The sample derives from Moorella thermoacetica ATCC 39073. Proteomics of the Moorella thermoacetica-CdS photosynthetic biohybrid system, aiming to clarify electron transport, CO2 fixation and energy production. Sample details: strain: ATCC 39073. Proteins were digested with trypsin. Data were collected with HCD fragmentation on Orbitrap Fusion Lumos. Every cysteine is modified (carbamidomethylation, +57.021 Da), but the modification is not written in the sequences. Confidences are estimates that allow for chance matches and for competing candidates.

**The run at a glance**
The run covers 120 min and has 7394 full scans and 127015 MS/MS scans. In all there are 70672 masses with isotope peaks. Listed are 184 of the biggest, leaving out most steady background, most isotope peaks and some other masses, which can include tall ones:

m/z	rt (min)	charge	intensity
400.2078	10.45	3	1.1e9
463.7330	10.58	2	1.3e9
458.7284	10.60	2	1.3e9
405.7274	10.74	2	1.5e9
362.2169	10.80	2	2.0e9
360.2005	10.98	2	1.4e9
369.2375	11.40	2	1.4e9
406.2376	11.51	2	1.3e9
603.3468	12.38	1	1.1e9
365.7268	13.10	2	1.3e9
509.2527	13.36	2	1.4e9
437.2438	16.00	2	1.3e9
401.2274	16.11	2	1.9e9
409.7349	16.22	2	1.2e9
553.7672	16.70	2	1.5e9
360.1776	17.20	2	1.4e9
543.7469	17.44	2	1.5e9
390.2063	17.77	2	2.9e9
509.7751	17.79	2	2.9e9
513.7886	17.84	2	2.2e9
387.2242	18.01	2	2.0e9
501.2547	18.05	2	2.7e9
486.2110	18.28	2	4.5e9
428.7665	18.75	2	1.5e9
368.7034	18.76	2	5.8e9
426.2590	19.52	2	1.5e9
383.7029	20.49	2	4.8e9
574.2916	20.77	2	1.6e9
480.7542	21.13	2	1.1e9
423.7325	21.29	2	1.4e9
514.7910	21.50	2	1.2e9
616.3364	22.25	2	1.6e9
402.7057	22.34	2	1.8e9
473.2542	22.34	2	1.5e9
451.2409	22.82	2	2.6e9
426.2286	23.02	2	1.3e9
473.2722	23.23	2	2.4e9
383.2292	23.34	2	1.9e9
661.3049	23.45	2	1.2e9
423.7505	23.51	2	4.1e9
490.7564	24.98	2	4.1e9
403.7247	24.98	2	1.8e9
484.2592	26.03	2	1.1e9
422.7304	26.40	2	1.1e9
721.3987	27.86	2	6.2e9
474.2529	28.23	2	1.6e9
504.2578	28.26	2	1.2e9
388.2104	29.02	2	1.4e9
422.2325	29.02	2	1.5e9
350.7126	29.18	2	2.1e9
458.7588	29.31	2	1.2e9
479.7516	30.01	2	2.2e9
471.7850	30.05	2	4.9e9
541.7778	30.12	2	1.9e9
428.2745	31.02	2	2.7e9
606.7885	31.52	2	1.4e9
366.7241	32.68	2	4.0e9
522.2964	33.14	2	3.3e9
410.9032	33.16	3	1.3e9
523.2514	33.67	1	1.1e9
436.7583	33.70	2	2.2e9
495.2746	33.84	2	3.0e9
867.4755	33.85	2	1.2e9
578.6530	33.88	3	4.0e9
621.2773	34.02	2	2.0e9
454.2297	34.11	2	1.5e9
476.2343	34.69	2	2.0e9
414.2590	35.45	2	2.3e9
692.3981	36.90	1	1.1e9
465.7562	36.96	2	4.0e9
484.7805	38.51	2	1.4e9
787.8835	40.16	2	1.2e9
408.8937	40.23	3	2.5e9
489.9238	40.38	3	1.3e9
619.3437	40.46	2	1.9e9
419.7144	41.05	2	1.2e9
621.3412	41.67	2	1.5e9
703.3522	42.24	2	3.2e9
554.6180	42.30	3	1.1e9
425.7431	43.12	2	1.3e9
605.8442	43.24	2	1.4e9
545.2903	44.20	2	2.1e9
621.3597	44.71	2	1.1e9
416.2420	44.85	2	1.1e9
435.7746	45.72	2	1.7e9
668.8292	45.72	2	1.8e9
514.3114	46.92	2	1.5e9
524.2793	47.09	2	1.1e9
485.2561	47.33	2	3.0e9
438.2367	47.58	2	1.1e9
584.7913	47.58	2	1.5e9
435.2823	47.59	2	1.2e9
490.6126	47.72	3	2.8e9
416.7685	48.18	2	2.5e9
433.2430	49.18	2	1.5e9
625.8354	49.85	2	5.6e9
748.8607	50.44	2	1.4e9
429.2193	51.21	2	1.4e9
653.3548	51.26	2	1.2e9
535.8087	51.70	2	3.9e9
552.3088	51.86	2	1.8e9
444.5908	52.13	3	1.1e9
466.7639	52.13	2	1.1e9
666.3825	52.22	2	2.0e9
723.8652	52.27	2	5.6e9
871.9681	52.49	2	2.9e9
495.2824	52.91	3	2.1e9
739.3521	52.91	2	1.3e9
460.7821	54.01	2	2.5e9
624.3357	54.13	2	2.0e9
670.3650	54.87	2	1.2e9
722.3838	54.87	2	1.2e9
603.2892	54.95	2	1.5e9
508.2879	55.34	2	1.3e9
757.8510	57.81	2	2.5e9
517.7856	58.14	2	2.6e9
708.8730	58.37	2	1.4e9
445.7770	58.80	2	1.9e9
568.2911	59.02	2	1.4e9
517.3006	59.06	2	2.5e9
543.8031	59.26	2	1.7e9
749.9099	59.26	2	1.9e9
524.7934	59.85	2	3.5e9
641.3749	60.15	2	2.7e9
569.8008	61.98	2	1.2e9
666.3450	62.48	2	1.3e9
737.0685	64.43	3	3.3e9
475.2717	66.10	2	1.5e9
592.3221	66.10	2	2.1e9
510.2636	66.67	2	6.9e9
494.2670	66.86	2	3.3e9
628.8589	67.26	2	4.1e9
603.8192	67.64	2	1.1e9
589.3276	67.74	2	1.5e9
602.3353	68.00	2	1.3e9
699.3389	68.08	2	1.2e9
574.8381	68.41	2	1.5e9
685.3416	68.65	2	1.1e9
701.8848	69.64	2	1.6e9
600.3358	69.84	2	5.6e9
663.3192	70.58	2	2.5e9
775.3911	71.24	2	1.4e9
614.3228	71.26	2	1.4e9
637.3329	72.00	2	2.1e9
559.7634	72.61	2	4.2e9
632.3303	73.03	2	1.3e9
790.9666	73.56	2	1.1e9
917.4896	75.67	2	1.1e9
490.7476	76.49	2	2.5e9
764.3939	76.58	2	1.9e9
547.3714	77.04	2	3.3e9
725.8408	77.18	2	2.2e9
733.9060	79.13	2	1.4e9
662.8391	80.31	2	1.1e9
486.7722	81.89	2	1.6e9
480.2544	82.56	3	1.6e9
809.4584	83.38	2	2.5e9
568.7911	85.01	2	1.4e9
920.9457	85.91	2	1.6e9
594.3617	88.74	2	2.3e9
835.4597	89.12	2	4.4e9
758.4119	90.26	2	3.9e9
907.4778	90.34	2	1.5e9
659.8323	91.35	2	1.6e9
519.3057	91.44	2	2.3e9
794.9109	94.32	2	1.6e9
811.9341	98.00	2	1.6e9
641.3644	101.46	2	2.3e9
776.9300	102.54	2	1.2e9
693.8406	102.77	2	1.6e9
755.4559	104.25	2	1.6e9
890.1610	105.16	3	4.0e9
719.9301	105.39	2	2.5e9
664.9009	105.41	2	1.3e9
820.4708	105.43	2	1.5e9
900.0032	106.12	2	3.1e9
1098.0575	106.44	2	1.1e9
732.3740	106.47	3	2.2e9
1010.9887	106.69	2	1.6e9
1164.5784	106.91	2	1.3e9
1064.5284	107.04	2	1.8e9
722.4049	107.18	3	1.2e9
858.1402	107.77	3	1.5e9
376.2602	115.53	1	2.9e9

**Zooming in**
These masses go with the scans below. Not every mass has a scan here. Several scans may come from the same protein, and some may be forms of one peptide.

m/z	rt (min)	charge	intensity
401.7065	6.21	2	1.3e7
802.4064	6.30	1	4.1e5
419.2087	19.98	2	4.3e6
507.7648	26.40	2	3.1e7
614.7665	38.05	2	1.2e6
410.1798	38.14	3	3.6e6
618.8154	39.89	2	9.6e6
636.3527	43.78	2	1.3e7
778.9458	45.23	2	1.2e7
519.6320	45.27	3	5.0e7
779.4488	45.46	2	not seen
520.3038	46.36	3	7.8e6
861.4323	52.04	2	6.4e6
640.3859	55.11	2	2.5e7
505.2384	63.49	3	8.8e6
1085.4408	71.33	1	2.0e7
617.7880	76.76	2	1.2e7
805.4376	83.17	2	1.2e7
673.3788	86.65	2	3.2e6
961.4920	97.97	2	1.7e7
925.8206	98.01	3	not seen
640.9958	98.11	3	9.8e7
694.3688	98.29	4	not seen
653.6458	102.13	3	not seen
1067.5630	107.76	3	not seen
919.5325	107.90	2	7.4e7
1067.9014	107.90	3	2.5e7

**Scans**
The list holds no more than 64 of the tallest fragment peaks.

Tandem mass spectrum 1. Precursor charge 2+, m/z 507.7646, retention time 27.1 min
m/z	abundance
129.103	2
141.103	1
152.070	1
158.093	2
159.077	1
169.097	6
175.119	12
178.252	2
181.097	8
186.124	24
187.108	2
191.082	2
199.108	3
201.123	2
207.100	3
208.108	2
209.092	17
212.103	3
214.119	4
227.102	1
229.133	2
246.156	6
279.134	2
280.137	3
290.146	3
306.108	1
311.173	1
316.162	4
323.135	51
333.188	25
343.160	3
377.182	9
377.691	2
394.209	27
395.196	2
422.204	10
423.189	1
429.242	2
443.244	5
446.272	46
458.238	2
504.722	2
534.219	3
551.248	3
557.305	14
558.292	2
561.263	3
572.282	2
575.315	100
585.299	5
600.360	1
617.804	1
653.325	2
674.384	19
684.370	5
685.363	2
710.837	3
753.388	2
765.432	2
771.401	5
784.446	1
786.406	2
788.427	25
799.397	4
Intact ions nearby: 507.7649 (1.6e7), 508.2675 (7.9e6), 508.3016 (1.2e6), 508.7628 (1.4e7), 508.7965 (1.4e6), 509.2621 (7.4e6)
Identified fragments:
y1+ +R	175.119
y2+ +A	246.156
y3+ +S	333.188
y4+ +L	446.272
y5+ +E	575.315
y6+ +V	674.384
y7+ +N	788.427
y8++ +P	443.244
b2+ +EP	227.102
y1-NH3+	158.093
y2-NH3+	229.133
y3-NH3+	316.162
y4-NH3+	429.242
y5-H2O+	557.305
y5-NH3+	558.292
y7-NH3+	771.401
b2-H2O+	209.092
b3-H2O+	323.135
b4-H2O+	422.204
b4-NH3+	423.189
b5-H2O+	551.248
a2+	199.108
int SA	159.077
int NV-CO	186.124
int LS	201.123
int PN	212.103
int NV	214.119
int PNV	311.173
int NVE	343.160
Call: EPNVELSAR 0.99
Protein: Large ribosomal subunit protein uL4 (rplD, Q2RFP8)

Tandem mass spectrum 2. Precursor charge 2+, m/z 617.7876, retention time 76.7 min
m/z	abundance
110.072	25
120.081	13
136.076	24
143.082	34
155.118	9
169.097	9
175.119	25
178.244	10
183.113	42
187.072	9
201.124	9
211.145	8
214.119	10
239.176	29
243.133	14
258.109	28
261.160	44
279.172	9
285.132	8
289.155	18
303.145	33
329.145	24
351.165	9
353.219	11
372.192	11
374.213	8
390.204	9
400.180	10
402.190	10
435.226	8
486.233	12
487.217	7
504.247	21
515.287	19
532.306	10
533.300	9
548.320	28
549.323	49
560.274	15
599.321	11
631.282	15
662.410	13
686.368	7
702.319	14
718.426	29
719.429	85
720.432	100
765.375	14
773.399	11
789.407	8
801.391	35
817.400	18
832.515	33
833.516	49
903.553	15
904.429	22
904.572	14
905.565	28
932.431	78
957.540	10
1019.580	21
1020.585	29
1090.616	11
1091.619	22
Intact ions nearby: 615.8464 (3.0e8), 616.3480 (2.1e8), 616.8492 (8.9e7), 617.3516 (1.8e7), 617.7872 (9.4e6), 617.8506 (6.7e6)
Identified fragments:
y2+ +HF	303.145
y9++	560.274
b5+	631.282
b6+ +A	702.319
b7+ +V	801.391
b8+ +M	932.431
a7+	773.399
a8+	904.429
imm(H)	110.072
imm(F)	120.081
Call: DFRPDAVMHF 0.99
Protein: UDP-glucose 4-epimerase (Moth_0673, Q2RKP1)

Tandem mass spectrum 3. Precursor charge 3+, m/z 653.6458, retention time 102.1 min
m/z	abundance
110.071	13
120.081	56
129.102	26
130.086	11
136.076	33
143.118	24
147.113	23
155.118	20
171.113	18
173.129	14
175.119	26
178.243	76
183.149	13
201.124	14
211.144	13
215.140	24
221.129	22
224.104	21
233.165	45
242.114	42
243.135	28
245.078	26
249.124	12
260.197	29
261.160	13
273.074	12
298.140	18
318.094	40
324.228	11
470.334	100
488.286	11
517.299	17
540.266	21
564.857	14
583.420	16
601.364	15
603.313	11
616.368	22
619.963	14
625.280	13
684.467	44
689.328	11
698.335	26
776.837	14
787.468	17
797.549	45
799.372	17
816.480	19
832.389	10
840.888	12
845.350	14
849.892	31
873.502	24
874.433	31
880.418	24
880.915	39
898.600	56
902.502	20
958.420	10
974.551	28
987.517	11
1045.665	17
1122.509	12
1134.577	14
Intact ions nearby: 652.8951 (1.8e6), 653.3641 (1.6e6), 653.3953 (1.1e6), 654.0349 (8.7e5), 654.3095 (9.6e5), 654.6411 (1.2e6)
Identified fragments:
y1+ +K	147.113
y12++	698.335
y14++ +SD	799.372
y15++ +T	849.892
b2+ +FL	261.160
y1-H2O+	129.102
y1-NH3+	130.086
y12-H2O++	689.328
b15-NH3++	840.888
a2+	233.165
imm(H)	110.071
imm(F)	120.081
imm(Y)	136.076
Call: FLTSDGINVYDLLAHDK with a potassium ion in place of a proton (+37.956 Da); the site is not settled 0.40
Protein: Large ribosomal subunit protein uL4 (rplD, Q2RFP8), if the peptide is right

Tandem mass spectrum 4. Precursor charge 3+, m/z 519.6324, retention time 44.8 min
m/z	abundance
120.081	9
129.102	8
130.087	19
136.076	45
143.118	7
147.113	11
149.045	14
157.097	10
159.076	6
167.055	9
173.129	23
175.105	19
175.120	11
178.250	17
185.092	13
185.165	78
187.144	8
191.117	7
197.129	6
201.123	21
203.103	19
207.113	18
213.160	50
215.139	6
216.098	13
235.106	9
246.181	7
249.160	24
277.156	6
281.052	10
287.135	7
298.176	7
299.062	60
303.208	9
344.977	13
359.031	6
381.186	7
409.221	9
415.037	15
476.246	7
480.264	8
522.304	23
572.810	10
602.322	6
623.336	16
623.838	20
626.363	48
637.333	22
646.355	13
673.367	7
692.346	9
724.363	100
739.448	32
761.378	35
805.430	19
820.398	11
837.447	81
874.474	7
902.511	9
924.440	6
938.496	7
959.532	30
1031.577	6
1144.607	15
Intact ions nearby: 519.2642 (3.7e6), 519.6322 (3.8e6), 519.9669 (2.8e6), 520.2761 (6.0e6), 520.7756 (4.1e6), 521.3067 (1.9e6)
Identified fragments:
y1+ +K	147.113
y2+ +V	246.181
y3++ +V	173.129
y6+ +GSH	626.363
y7+ +I	739.448
y8+ +Y	902.511
y9+ +G	959.532
y12+ +GGA	1144.607
y12++	572.810
y13++ +T	623.336
b2+ +VL	213.160
y1-H2O+	129.102
y1-NH3+	130.087
a2+	185.165
int TGG	216.098
int TGGA	287.135
int GSHV	381.186
imm(Y)	136.076
y13++ M+1	623.838
Call: VLVTGGAGYIGSHVVK 0.99
Protein: UDP-glucose 4-epimerase (Moth_0673, Q2RKP1)
Probably mixed in: TTISDIYAR/2 at m/z 520.27, with y1+ 175.120, b2+ 203.103, y3+ 409.221, y4+ 522.304, y5+ 637.333, y6+ 724.363, y7+ 837.447, y8+ 938.496

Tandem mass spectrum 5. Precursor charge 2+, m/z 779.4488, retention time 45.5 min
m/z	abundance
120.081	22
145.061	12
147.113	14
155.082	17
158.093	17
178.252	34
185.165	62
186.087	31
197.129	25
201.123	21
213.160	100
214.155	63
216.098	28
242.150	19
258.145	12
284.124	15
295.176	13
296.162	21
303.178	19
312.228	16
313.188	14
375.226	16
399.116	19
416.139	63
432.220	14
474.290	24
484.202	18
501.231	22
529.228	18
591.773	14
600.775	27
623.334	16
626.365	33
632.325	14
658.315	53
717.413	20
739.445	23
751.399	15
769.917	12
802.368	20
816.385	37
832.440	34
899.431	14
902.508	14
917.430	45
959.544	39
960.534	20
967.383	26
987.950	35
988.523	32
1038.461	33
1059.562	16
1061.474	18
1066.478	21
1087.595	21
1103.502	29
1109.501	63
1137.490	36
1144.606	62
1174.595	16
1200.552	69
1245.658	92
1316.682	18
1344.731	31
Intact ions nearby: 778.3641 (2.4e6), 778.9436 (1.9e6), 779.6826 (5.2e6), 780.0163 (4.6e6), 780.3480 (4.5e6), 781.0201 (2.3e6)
Identified fragments:
y1+ +K	147.113
y6+	626.365
y7+ +I	739.445
y8+ +Y	902.508
y11+ +GAG	1087.595
y12+ +G	1144.606
y13+ +T	1245.658
y13++	623.334
y14+ +V	1344.731
b2+ +VL	213.160
b3+ +V	312.228
a2+	185.165
int GGA	186.087
int TGG	216.098
int VTG	258.145
Call: VLVTGGAGYIGSHVVK isolated at M+1 0.99
Protein: UDP-glucose 4-epimerase (Moth_0673, Q2RKP1)

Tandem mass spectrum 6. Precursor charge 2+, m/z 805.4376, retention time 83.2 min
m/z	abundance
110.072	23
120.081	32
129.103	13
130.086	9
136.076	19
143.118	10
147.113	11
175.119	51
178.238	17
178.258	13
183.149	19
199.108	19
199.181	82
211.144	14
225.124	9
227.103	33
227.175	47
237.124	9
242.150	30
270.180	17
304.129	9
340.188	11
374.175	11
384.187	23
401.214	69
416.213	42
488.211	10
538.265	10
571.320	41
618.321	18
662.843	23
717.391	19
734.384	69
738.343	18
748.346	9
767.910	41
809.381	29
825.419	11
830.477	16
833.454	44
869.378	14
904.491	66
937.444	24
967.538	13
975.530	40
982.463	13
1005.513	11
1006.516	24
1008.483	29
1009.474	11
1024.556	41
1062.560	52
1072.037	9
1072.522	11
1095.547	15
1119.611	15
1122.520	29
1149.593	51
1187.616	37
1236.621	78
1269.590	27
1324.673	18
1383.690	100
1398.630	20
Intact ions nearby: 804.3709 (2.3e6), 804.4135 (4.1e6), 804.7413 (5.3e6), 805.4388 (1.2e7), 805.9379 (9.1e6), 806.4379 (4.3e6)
Identified fragments:
y1+ +R	175.119
y3+ +PE	401.214
y5+ +GI	571.320
y6+ +Y	734.384
y7+ +V	833.454
y8+ +A	904.491
y9+ +A	975.530
y10+ +S	1062.560
y11+ +S	1149.593
y12+ +S	1236.621
y13+ +F	1383.690
b2+ +LI	227.175
y3-NH3+	384.187
a2+	199.181
int IP-CO	183.149
int PE-CO	199.108
int IP	211.144
int PE	227.103
int AAV	242.150
int IPE	340.188
imm(F)	120.081
imm(Y)	136.076
Call: LIFSSSAAVYGIPER 0.99
Protein: UDP-glucose 4-epimerase (Moth_0673, Q2RKP1)

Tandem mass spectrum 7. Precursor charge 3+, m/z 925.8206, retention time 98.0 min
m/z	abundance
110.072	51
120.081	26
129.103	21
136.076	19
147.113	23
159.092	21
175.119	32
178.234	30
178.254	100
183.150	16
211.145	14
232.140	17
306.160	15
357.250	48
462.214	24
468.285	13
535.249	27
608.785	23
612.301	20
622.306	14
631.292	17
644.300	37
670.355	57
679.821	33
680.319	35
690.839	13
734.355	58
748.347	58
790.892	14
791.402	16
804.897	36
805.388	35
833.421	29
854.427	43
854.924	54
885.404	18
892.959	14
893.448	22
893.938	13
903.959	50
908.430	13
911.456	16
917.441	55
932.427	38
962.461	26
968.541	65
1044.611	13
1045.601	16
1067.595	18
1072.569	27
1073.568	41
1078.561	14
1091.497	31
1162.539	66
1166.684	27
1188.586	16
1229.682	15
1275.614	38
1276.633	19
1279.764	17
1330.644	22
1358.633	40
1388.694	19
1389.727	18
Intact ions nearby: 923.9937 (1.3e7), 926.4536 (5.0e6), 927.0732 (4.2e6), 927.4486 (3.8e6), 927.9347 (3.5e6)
Identified fragments:
y1+ +K	147.113
y3+ +PL	357.250
y9+	968.541
y11+ +VV	1166.684
y12+ +I	1279.764
b5+	631.292
b8+ +AVM	932.427
b9++ +H	535.249
b10++ +F	608.785
b11++ +A	644.300
b12+ +A	1358.633
b12++	679.821
b13++ +H	748.347
b14++ +I	804.897
b15++ +V	854.427
b16++ +V	903.959
y1-H2O+	129.103
y4-NH3+	468.285
a12+	1330.644
int PESVAQ	612.301
imm(H)	110.072
imm(F)	120.081
b12++ M+1	680.319
b15++ M+1	854.924
Call: DFRPDAVMHFAAHIVVPESVAQPLK isolated at M+1 0.99
Protein: UDP-glucose 4-epimerase (Moth_0673, Q2RKP1)

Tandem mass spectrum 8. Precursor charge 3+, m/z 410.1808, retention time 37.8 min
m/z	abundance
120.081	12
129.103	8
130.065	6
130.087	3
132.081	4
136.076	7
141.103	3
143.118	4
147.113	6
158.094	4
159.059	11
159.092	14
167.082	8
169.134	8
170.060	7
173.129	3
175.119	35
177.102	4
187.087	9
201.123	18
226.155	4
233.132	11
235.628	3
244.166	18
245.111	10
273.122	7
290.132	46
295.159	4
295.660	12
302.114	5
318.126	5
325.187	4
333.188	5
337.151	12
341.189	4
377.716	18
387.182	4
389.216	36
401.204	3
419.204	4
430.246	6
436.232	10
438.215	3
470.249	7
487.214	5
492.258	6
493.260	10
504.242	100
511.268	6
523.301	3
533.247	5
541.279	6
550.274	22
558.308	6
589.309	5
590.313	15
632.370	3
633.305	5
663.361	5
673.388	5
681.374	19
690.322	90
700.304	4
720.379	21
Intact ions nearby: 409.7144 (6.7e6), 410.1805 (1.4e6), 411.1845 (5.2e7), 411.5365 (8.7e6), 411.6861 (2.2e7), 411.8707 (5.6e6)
Identified fragments:
y1+ +R	175.119
y3+ +AS	333.188
y4+ +H	470.249
y4++	235.628
y5+ +Y	633.305
y7++ +GF	419.204
y1-NH3+	158.094
imm(F)	120.081
imm(Y)	136.076
Call: EMMGFYHASR 0.90
Protein: 5-methyltetrahydrofolate--homocysteine S-methyltransferase (Moth_1207, Q2RJ68)
Probably mixed in: VGINGFGR/2 at m/z 410.23, with y4+ 436.232, y5+ 550.274, y6+ 663.361, y7+ 720.379

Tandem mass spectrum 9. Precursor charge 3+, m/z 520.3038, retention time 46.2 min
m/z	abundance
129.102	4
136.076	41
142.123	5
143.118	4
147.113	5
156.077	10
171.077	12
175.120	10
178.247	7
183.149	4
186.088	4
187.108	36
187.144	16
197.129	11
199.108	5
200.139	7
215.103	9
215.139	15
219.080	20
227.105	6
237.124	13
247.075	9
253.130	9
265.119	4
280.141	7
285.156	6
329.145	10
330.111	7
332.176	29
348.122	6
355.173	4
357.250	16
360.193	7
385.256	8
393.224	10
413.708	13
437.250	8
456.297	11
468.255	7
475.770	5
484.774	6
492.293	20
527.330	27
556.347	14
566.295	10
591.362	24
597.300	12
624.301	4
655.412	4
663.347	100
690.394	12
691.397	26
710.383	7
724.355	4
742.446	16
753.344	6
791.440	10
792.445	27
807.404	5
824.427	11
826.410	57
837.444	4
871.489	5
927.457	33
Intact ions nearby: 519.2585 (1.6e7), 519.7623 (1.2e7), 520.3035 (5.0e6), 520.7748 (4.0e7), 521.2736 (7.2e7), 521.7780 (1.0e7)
Identified fragments:
y1+ +K	147.113
y3+ +PL	357.250
y5+ +AQ	556.347
y6+ +V	655.412
y7+ +S	742.446
y8+ +E	871.489
y9++ +P	484.774
b3+ +AAH	280.141
b4+ +I	393.224
b5+ +V	492.293
b6+ +V	591.362
y1-H2O+	129.102
y9-H2O++	475.770
Call: AAHIVVPESVAQPLK 0.99
Protein: UDP-glucose 4-epimerase (Moth_0673, Q2RKP1)

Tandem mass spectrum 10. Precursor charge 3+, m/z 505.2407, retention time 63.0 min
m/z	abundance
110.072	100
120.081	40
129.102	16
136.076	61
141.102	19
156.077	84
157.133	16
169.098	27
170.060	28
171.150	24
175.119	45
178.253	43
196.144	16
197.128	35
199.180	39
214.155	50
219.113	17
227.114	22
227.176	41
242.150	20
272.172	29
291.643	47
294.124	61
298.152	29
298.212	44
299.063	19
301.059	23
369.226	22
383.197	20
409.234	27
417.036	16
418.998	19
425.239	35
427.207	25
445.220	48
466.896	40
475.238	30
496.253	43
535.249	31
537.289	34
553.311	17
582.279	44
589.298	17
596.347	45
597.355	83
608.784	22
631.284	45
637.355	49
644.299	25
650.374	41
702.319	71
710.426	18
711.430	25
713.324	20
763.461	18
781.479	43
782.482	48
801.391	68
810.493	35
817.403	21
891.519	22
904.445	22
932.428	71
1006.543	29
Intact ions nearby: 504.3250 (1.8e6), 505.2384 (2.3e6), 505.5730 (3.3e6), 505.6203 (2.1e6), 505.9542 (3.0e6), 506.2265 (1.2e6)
Against scan 2, this peptide measures about 279.14 Da heavier. Recurring here: that scan's b5+, b6+, b7+ and b8+. Moved by the same mass: scan 2's y2+ to 582.279 (y5+ here).
Identified fragments:
y1+ +H	156.077
y2+ +A	227.114
y3+ +A	298.152
y4+ +F	445.220
y5+ +H	582.279
y5++	291.643
y6+ +M	713.324
y12+++	466.896
b5+	631.284
b6+ +A	702.319
b7+ +V	801.391
b8+ +M	932.428
b9++ +H	535.249
b10++ +F	608.784
b11++ +A	644.299
y4-H2O+	427.207
imm(H)	110.072
imm(F)	120.081
Call: DFRPDAVMHFAAH 0.99
Protein: UDP-glucose 4-epimerase (Moth_0673, Q2RKP1)

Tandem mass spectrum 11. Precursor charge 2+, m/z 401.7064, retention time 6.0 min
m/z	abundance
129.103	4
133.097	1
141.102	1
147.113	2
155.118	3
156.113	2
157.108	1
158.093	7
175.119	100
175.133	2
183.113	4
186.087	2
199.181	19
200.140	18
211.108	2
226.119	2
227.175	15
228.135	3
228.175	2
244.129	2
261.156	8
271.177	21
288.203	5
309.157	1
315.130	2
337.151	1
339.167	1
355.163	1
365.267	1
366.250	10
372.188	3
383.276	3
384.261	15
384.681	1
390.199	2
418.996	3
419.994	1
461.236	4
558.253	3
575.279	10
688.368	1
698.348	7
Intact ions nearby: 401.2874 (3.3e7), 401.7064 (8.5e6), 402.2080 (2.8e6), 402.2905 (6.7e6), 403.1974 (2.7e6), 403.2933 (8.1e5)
Identified fragments:
y1+ +K	147.113
y2+ +N	261.156
y3+ +E	390.199
y4+ +A	461.236
y5+ +N	575.279
y6+ +L	688.368
b2+ +NL	228.135
y1-H2O+	129.103
y2-NH3+	244.129
y3-H2O+	372.188
y5-NH3+	558.253
b2-NH3+	211.108
a2+	200.140
Call: NLNAENK 0.99
Protein: Large ribosomal subunit protein uL4 (rplD, Q2RFP8)

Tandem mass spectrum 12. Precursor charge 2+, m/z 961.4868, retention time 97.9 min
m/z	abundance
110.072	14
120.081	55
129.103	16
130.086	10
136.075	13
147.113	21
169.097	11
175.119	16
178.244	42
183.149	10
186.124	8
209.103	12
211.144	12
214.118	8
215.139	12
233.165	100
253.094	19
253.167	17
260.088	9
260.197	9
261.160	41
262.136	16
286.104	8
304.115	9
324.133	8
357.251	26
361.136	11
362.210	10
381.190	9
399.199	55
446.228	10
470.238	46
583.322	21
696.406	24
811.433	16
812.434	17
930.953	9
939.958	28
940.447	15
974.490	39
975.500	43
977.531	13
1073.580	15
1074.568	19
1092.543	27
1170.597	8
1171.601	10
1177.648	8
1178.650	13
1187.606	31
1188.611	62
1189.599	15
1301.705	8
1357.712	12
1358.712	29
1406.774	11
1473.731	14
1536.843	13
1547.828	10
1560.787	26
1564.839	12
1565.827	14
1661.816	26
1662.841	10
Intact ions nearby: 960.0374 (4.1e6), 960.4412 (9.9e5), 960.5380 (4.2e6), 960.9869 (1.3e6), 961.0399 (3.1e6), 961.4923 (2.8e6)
Identified fragments:
y1+ +K	147.113
y2+ +D	262.136
y3+ +H	399.199
y4+ +A	470.238
y5+ +L	583.322
y6+ +L	696.406
y7+ +D	811.433
y8+ +Y	974.490
y9+ +V	1073.580
y10+ +N(deam)	1188.611
y12+ +GI	1358.712
y13+ +D	1473.731
y15+ +TS	1661.816
b2+ +FL	261.160
b3+ +T	362.210
y1-H2O+	129.103
y1-NH3+	130.086
y3-H2O+	381.190
y10-H2O+	1170.597
a2+	233.165
int AH	209.103
int LT	215.139
int HD	253.094
int SDG	260.088
int TSD-H2O	286.104
int TSD	304.115
int AHD	324.133
int TSDG	361.136
imm(H)	110.072
imm(F)	120.081
imm(Y)	136.075
y8+ M+1	975.500
y10-H2O+ M+1	1171.601
Call: FLTSDGIN(deam)VYDLLAHDK 0.65; or FLTSDGINVYDLLAHDK isolated at M+1 0.25
A deamidated peptide is hard to tell from a heavier isotope of the unmodified one.
Protein: Large ribosomal subunit protein uL4 (rplD, Q2RFP8)

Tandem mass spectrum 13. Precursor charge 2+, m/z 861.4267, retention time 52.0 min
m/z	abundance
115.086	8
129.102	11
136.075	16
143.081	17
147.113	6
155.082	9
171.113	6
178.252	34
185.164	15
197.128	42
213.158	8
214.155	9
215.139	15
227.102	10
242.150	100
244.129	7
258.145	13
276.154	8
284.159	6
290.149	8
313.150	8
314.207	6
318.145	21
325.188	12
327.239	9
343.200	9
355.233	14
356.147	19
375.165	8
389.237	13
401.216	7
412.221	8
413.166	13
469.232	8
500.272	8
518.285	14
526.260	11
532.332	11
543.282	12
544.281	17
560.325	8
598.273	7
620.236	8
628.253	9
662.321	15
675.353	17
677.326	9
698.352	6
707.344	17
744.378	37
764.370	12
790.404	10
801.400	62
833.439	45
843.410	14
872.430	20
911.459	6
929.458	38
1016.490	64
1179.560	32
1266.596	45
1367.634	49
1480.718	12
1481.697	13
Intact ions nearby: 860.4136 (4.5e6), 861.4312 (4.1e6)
Identified fragments: nothing assigned
Call: not identified

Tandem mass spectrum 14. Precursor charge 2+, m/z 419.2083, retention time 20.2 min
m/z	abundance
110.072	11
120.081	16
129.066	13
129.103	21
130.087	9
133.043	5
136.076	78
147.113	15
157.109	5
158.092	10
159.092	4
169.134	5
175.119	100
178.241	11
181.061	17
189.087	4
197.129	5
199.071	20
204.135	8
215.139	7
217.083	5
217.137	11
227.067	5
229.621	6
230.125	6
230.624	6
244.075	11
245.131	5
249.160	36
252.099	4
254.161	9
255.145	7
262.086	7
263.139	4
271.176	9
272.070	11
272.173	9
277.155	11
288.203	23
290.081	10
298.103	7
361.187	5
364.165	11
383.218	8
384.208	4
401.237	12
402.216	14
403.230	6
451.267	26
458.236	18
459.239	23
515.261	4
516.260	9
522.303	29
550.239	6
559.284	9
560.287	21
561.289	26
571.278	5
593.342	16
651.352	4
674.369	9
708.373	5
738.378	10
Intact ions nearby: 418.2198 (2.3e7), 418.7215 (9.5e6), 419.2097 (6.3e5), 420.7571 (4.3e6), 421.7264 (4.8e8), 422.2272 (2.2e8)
Identified fragments:
y1+ +R	175.119
y2+ +I	288.203
y3+ +Y	451.267
y4+ +A	522.303
y5+ +A	593.342
y6+ +D	708.373
y1-H2O+	157.109
y1-NH3+	158.092
y2-NH3+	271.176
b2-H2O+	227.067
b3-H2O+	298.103
a2+	217.083
imm(Y)	136.076
Call: EDAAYIR 0.99
Protein: 5-methyltetrahydrofolate--homocysteine S-methyltransferase (Moth_1207, Q2RJ68)

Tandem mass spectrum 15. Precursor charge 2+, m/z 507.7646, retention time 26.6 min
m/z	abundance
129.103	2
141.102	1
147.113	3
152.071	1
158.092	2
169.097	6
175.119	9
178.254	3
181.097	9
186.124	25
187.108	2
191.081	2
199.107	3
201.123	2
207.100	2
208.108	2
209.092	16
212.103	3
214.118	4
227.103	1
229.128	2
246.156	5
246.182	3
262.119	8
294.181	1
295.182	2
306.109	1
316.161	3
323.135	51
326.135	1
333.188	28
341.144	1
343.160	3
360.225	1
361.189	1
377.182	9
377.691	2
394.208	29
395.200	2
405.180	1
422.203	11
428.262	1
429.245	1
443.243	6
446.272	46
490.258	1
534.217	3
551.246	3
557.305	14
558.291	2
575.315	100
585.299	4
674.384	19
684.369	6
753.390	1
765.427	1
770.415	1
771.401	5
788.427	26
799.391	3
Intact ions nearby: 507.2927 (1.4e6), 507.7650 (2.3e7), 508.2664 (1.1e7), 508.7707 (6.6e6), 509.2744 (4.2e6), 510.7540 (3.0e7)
The same precursor as scan 1 and at about the same time. Shared peaks include that scan's y1+, y2+, y3+, y4+, y5+, y6+, y7+ and y8++.
Identified fragments:
y1+ +R	175.119
y2+ +A	246.156
y3+ +S	333.188
y4+ +L	446.272
y5+ +E	575.315
y6+ +V	674.384
y7+ +N	788.427
y8++ +P	443.243
b2+ +EP	227.103
b3+ +N	341.144
y1-NH3+	158.092
y2-NH3+	229.128
y3-NH3+	316.161
y4-H2O+	428.262
y4-NH3+	429.245
y5-H2O+	557.305
y5-NH3+	558.291
y7-H2O+	770.415
y7-NH3+	771.401
b2-H2O+	209.092
b3-H2O+	323.135
b4-H2O+	422.203
b5-H2O+	551.246
a2+	199.107
int NV-CO	186.124
int LS	201.123
int PN	212.103
int NV	214.118
int NVE	343.160
Call: EPNVELSAR 0.99
Protein: Large ribosomal subunit protein uL4 (rplD, Q2RFP8)

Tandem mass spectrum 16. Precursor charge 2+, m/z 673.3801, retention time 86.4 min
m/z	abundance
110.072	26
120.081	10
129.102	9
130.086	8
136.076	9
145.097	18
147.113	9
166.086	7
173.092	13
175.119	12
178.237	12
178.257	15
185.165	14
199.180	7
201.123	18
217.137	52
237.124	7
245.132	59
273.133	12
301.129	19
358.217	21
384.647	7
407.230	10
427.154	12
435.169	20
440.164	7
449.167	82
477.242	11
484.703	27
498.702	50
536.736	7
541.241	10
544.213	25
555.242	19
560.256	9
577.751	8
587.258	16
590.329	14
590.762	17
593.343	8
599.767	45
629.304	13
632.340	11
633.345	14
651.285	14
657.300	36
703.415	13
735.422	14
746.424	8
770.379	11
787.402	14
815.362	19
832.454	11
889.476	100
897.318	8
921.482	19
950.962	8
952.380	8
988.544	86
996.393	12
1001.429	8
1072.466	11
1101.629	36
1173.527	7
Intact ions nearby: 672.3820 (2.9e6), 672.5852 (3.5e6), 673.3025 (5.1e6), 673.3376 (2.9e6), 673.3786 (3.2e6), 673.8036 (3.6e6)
Identified fragments:
y1+ +R	175.119
y4+ +NTS	477.242
y5+ +I	590.329
y6+ +L	703.415
y7+ +E	832.454
y8+ +G	889.476
y9+ +V	988.544
y10+ +I	1101.629
b2+ +ML	245.132
b3+ +I	358.217
a2+	217.137
Call: MLIVGELINTSR 0.99
Protein: 5-methyltetrahydrofolate--homocysteine S-methyltransferase (Moth_1207, Q2RJ68)

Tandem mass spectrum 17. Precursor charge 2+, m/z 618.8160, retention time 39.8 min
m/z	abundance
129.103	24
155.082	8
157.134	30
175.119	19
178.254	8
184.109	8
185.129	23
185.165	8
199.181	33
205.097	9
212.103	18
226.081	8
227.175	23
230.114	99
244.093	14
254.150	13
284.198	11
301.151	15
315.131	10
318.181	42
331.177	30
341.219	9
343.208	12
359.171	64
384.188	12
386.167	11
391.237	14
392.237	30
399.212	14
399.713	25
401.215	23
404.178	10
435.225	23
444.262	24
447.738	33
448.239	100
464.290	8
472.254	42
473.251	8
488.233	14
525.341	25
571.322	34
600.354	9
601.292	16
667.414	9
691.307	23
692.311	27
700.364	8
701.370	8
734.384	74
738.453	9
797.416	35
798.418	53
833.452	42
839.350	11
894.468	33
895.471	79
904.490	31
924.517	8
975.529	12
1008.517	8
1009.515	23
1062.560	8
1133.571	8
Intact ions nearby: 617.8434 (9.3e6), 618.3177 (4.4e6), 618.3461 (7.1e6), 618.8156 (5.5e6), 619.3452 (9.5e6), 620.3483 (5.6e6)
Against scan 6, this peptide measures about 373.24 Da lighter. The peaks in common include that scan's y1+, y3+, y5+, y6+, y7+, y8+, y9+ and y10+.
Identified fragments:
y1+ +R	175.119
y3+ +PE	401.215
y5+ +GI	571.322
y6+ +Y	734.384
y7+ +V	833.452
y8+ +A	904.490
y9+ +A	975.529
y10+ +S	1062.560
b5+	404.178
y3-NH3+	384.188
b3-H2O+	244.093
b4-H2O+	315.131
b5-H2O+	386.167
Call: SSSAAVYGIPER 0.99
Protein: UDP-glucose 4-epimerase (Moth_0673, Q2RKP1)

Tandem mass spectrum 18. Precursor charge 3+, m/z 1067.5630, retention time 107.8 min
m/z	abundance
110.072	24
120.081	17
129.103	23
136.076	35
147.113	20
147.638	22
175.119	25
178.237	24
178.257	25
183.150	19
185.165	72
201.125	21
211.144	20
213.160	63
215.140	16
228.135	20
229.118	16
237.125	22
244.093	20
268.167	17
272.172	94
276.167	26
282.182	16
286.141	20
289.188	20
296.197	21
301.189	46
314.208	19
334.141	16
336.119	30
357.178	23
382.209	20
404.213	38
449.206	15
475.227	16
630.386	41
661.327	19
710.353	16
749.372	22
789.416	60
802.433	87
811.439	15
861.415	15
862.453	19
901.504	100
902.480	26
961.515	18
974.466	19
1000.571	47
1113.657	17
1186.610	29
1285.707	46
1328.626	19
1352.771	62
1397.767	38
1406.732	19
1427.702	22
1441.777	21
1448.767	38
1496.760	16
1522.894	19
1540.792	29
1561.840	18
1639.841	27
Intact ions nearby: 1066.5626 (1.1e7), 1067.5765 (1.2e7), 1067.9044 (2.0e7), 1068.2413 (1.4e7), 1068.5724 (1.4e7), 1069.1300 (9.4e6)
Identified fragments:
y1+ +K	147.113
y3+ +AA	289.188
y4+ +D	404.213
y6+ +LL	630.386
y8+ +GD	802.433
y9+ +V	901.504
y10+ +V	1000.571
y11+ +L	1113.657
y13+ +GD	1285.707
y14+ +Y	1448.767
y15+ +L	1561.840
b2+ +VL	213.160
b3+ +T	314.208
b11+	1186.610
b14+ +PWA	1540.792
b15+ +V	1639.841
y1-H2O+	129.103
y2-NH3+	201.125
b3-H2O+	296.197
b6-H2O+	661.327
a2+	185.165
int LT	215.140
int DL	229.118
int GDL	286.141
int YGD	336.119
int LYGD	449.206
imm(H)	110.072
imm(Y)	136.076
Call: VLTYDSLVTGHPWAVLYGDLVVGDLLDAAK 0.90
Protein: UDP-glucose 4-epimerase (Moth_0673, Q2RKP1)

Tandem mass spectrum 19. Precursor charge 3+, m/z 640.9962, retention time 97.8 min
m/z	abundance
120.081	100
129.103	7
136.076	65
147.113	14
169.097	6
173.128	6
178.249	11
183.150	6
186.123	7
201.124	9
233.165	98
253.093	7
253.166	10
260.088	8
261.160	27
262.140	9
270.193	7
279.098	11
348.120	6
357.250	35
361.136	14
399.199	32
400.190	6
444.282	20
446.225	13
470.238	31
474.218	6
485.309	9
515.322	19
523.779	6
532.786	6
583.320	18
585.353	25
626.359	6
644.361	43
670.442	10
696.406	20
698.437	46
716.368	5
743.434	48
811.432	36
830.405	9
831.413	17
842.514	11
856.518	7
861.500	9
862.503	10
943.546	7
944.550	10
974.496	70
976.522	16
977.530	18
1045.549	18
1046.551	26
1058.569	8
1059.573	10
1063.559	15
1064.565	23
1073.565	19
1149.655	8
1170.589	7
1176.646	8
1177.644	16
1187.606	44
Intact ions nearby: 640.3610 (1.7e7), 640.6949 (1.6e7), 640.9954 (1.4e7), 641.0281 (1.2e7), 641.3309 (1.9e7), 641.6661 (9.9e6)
Identified fragments:
y1+ +K	147.113
y2+ +D	262.140
y3+ +H	399.199
y4+ +A	470.238
y5+ +L	583.320
y6+ +L	696.406
y7+ +D	811.432
y8+ +Y	974.496
y9+ +V	1073.565
y10+ +N	1187.606
b2+ +FL	261.160
y1-H2O+	129.103
y10-NH3+	1170.589
b7-H2O+	716.368
b8-H2O+	830.405
a2+	233.165
int HD	253.093
int SDG	260.088
int YD	279.098
int TSDG	361.136
imm(F)	120.081
imm(Y)	136.076
Call: FLTSDGINVYDLLAHDK 0.99
Protein: Large ribosomal subunit protein uL4 (rplD, Q2RFP8)

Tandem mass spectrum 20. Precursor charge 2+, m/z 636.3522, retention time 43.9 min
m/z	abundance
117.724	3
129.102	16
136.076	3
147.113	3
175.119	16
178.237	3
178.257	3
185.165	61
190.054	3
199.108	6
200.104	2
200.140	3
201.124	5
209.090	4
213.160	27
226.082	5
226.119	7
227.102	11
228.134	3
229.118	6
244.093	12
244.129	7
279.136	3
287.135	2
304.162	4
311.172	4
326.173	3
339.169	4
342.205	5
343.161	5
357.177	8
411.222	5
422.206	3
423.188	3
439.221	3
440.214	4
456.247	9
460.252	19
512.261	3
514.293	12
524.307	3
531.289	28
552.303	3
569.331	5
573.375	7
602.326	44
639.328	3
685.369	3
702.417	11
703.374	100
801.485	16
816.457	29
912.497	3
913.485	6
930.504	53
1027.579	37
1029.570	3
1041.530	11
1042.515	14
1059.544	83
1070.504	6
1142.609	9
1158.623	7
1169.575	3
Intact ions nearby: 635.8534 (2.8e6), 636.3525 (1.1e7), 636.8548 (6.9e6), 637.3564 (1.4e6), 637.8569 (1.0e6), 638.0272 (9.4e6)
Identified fragments:
y1+ +R	175.119
y2+ +E	304.162
y4+ +GV	460.252
y5+ +A	531.289
y6+ +A	602.326
y7+ +T	703.374
y8+ +L	816.457
y9+ +N	930.504
y10+ +E	1059.544
y11+ +V	1158.623
b2+ +LV	213.160
b3+ +E	342.205
b4+ +N	456.247
b5+ +L	569.331
y2-NH3+	287.135
y7-H2O+	685.369
y9-H2O+	912.497
y10-H2O+	1041.530
y10-NH3+	1042.515
b4-NH3+	439.221
b5-NH3+	552.303
a2+	185.165
int AAG	200.104
int NL-CO	200.140
int VE-CO	201.124
int EN-H2O	226.082
int NL	228.134
int VE	229.118
int EN	244.093
int ENL-H2O	339.169
int VEN	343.161
int ENL	357.177
Call: LVENLTAAGVER 0.99
Protein: 5-methyltetrahydrofolate--homocysteine S-methyltransferase (Moth_1207, Q2RJ68)
Probably mixed in: KDPEVEALITR/2 at m/z 635.85, with b2+ 244.129, y5+ 573.375, y6+ 702.417, y7+ 801.485, y9+ 1027.579, y10+ 1142.609

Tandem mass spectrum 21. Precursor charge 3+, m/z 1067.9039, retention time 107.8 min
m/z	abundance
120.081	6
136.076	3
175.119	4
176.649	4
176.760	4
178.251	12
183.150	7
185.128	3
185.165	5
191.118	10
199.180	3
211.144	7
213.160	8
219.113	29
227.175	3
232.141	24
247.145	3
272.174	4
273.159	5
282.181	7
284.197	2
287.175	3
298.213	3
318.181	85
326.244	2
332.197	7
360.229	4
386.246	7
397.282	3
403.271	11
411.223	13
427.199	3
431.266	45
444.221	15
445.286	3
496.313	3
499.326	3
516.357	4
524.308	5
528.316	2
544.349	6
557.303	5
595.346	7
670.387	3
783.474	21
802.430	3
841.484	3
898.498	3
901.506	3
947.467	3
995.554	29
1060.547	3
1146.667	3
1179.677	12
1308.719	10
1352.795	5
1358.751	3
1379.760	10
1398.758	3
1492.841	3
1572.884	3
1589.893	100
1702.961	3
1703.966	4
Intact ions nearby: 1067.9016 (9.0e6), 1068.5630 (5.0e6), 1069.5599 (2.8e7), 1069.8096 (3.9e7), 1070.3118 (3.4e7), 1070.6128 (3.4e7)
Identified fragments:
y8+	802.430
y9+ +V	901.506
b2+ +VL	213.160
a2+	185.165
imm(Y)	136.076
Call: VLTYDSLVTGHPWAVLYGDLVVGDLLDAAK isolated at M+1 0.45; or VTRQMVVEYYSHVMHLVSSITARLAPGR isolated at M+1 0.15
The evidence is split between these peptides.
Protein: UDP-glucose 4-epimerase (Moth_0673, Q2RKP1), if the peptide is right

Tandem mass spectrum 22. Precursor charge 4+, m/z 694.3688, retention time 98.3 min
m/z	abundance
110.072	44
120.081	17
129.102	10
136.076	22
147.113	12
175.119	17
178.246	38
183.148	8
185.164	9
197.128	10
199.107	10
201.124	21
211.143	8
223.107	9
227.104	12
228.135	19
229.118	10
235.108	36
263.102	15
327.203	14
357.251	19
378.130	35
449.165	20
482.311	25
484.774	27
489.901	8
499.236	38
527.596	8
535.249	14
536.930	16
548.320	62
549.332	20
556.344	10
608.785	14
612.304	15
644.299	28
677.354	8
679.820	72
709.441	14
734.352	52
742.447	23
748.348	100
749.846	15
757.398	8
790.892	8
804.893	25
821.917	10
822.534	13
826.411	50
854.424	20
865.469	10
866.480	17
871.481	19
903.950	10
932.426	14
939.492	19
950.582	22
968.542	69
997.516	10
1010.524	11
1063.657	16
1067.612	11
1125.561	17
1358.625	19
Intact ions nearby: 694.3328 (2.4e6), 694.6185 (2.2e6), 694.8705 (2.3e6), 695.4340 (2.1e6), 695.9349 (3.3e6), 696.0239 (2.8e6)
Relative to scan 9, this peptide measures about 1215.56 Da heavier. Recurring here: that scan's y1+, y3+, y5+, y7+, y8+ and y9++.
Identified fragments:
y1+ +K	147.113
y3+ +PL	357.251
y5+ +AQ	556.344
y7+ +SV	742.447
y8+ +E	871.481
y9+ +P	968.542
y9++	484.774
y10+ +V	1067.612
b2+ +DF	263.102
b8+	932.426
b9++ +H	535.249
b10++ +F	608.785
b11++ +A	644.299
b12+ +A	1358.625
b12++	679.820
b13++ +H	748.348
b13+++	499.236
b14++ +I	804.893
b14+++	536.930
b15++ +V	854.424
b16++ +V	903.950
y1-H2O+	129.102
a2+	235.108
int PL-CO	183.148
int VP	197.128
int PE-CO	199.107
int PL	211.143
int PE	227.104
imm(H)	110.072
imm(F)	120.081
Call: DFRPDAVMHFAAHIVVPESVAQPLK 0.99
Protein: UDP-glucose 4-epimerase (Moth_0673, Q2RKP1)
Probably mixed in: DFDAIYDPLYR/2 at m/z 694.33, with y1+ 175.119, b3+ 378.130, b4+ 449.165, y4+ 548.320, y6+ 826.411, y7+ 939.492, y8+ 1010.524, y9+ 1125.561

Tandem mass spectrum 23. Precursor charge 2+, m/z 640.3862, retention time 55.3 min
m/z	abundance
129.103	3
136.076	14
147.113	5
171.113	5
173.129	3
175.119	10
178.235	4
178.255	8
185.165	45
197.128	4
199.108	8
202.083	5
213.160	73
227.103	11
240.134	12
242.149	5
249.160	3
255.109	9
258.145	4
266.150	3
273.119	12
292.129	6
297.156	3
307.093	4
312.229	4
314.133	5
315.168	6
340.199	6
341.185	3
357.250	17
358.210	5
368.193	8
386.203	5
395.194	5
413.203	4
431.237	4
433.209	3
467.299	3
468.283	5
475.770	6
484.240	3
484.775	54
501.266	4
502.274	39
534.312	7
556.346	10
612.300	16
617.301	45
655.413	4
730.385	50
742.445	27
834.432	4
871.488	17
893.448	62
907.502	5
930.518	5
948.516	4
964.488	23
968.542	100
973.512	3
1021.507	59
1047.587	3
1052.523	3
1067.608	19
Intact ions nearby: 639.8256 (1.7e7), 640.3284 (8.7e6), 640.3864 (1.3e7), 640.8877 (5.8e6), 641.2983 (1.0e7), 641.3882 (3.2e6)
Relative to scan 9, the neutral mass is about 279.13 Da lighter. The peaks in common include that scan's y1+, y3+, y5+, y6+, y7+, y8+ and y9++. Moved by the same mass: scan 9's b5+ to 213.160 (b2+ here), b6+ to 312.229 (b3+ here).
Identified fragments:
y1+ +K	147.113
y3+ +PL	357.250
y5+ +AQ	556.346
y6+ +V	655.413
y7+ +S	742.445
y8+ +E	871.488
y9+ +P	968.542
y9++	484.775
y10+ +V	1067.608
y10++	534.312
b2+ +IV	213.160
b3+ +V	312.229
y1-H2O+	129.103
y4-H2O+	467.299
y4-NH3+	468.283
y9-H2O++	475.770
a2+	185.165
int VA	171.113
int VP	197.128
int PE-CO	199.108
int PE	227.103
int SVA-H2O	240.134
int SVA	258.145
int AQP	297.156
int PES	314.133
int SVAQ	386.203
int VPES	413.203
int PESVA	484.240
int PESVAQ	612.300
Call: IVVPESVAQPLK 0.99
Protein: UDP-glucose 4-epimerase (Moth_0673, Q2RKP1)

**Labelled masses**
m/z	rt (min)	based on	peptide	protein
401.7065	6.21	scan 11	NLNAENK	rplD
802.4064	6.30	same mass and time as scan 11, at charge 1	NLNAENK	rplD
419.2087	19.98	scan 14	EDAAYIR	5-methyltetrahydrofolate--homocysteine S-methyltransferase (Q2RJ68)
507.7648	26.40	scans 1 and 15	EPNVELSAR	rplD
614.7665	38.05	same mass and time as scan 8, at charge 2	EMMGFYHASR	5-methyltetrahydrofolate--homocysteine S-methyltransferase (Q2RJ68)
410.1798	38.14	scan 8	EMMGFYHASR	5-methyltetrahydrofolate--homocysteine S-methyltransferase (Q2RJ68)
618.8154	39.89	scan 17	SSSAAVYGIPER	UDP-glucose 4-epimerase (Q2RKP1)
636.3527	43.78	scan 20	LVENLTAAGVER	5-methyltetrahydrofolate--homocysteine S-methyltransferase (Q2RJ68)
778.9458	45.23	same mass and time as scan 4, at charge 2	VLVTGGAGYIGSHVVK	UDP-glucose 4-epimerase (Q2RKP1)
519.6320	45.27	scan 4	VLVTGGAGYIGSHVVK	UDP-glucose 4-epimerase (Q2RKP1)
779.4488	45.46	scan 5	VLVTGGAGYIGSHVVK isolated at M+1	UDP-glucose 4-epimerase (Q2RKP1)
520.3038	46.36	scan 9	AAHIVVPESVAQPLK	UDP-glucose 4-epimerase (Q2RKP1)
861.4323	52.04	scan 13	unassigned	-
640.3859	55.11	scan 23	IVVPESVAQPLK	UDP-glucose 4-epimerase (Q2RKP1)
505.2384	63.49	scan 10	DFRPDAVMHFAAH	UDP-glucose 4-epimerase (Q2RKP1)
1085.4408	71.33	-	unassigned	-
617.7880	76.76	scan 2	DFRPDAVMHF	UDP-glucose 4-epimerase (Q2RKP1)
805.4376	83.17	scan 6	LIFSSSAAVYGIPER	UDP-glucose 4-epimerase (Q2RKP1)
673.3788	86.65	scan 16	MLIVGELINTSR	5-methyltetrahydrofolate--homocysteine S-methyltransferase (Q2RJ68)
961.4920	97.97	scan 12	FLTSDGIN(deam)VYDLLAHDK (uncertain)	rplD
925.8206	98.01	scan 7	DFRPDAVMHFAAHIVVPESVAQPLK isolated at M+1	UDP-glucose 4-epimerase (Q2RKP1)
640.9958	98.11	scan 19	FLTSDGINVYDLLAHDK	rplD
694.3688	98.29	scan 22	DFRPDAVMHFAAHIVVPESVAQPLK	UDP-glucose 4-epimerase (Q2RKP1)
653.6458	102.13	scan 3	FLTSDGINVYDLLAHDK, carrying a potassium ion in place of a proton (+37.956 Da) at an undetermined site (only a guess)	rplD, if the peptide is right
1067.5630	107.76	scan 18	VLTYDSLVTGHPWAVLYGDLVVGDLLDAAK	UDP-glucose 4-epimerase (Q2RKP1)
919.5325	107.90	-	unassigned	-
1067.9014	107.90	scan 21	VLTYDSLVTGHPWAVLYGDLVVGDLLDAAK isolated at M+1 (only a guess)	UDP-glucose 4-epimerase (Q2RKP1), if the peptide is right

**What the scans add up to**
- Scans 1, 11, 12, 15 and 19: 3 peptides of Large ribosomal subunit protein uL4 (rplD, Q2RFP8). These scans cover residues 145-151, 160-168 and 175-191 of its 207 residues. Scan 3 may belong here too.
- Scans 2, 4, 5, 6, 7, 9, 10, 17, 18, 22 and 23: 9 peptides of UDP-glucose 4-epimerase (Moth_0673, Q2RKP1). These scans cover residues 4-19, 28-57, 64-88 and 112-126 of its 337 residues. Scan 21 may belong here too.
- Scans 8, 14, 16 and 20: 4 peptides of 5-methyltetrahydrofolate--homocysteine S-methyltransferase (Moth_1207, Q2RJ68). These scans cover residues 1-12, 22-28, 144-155 and 234-243 of its 267 residues.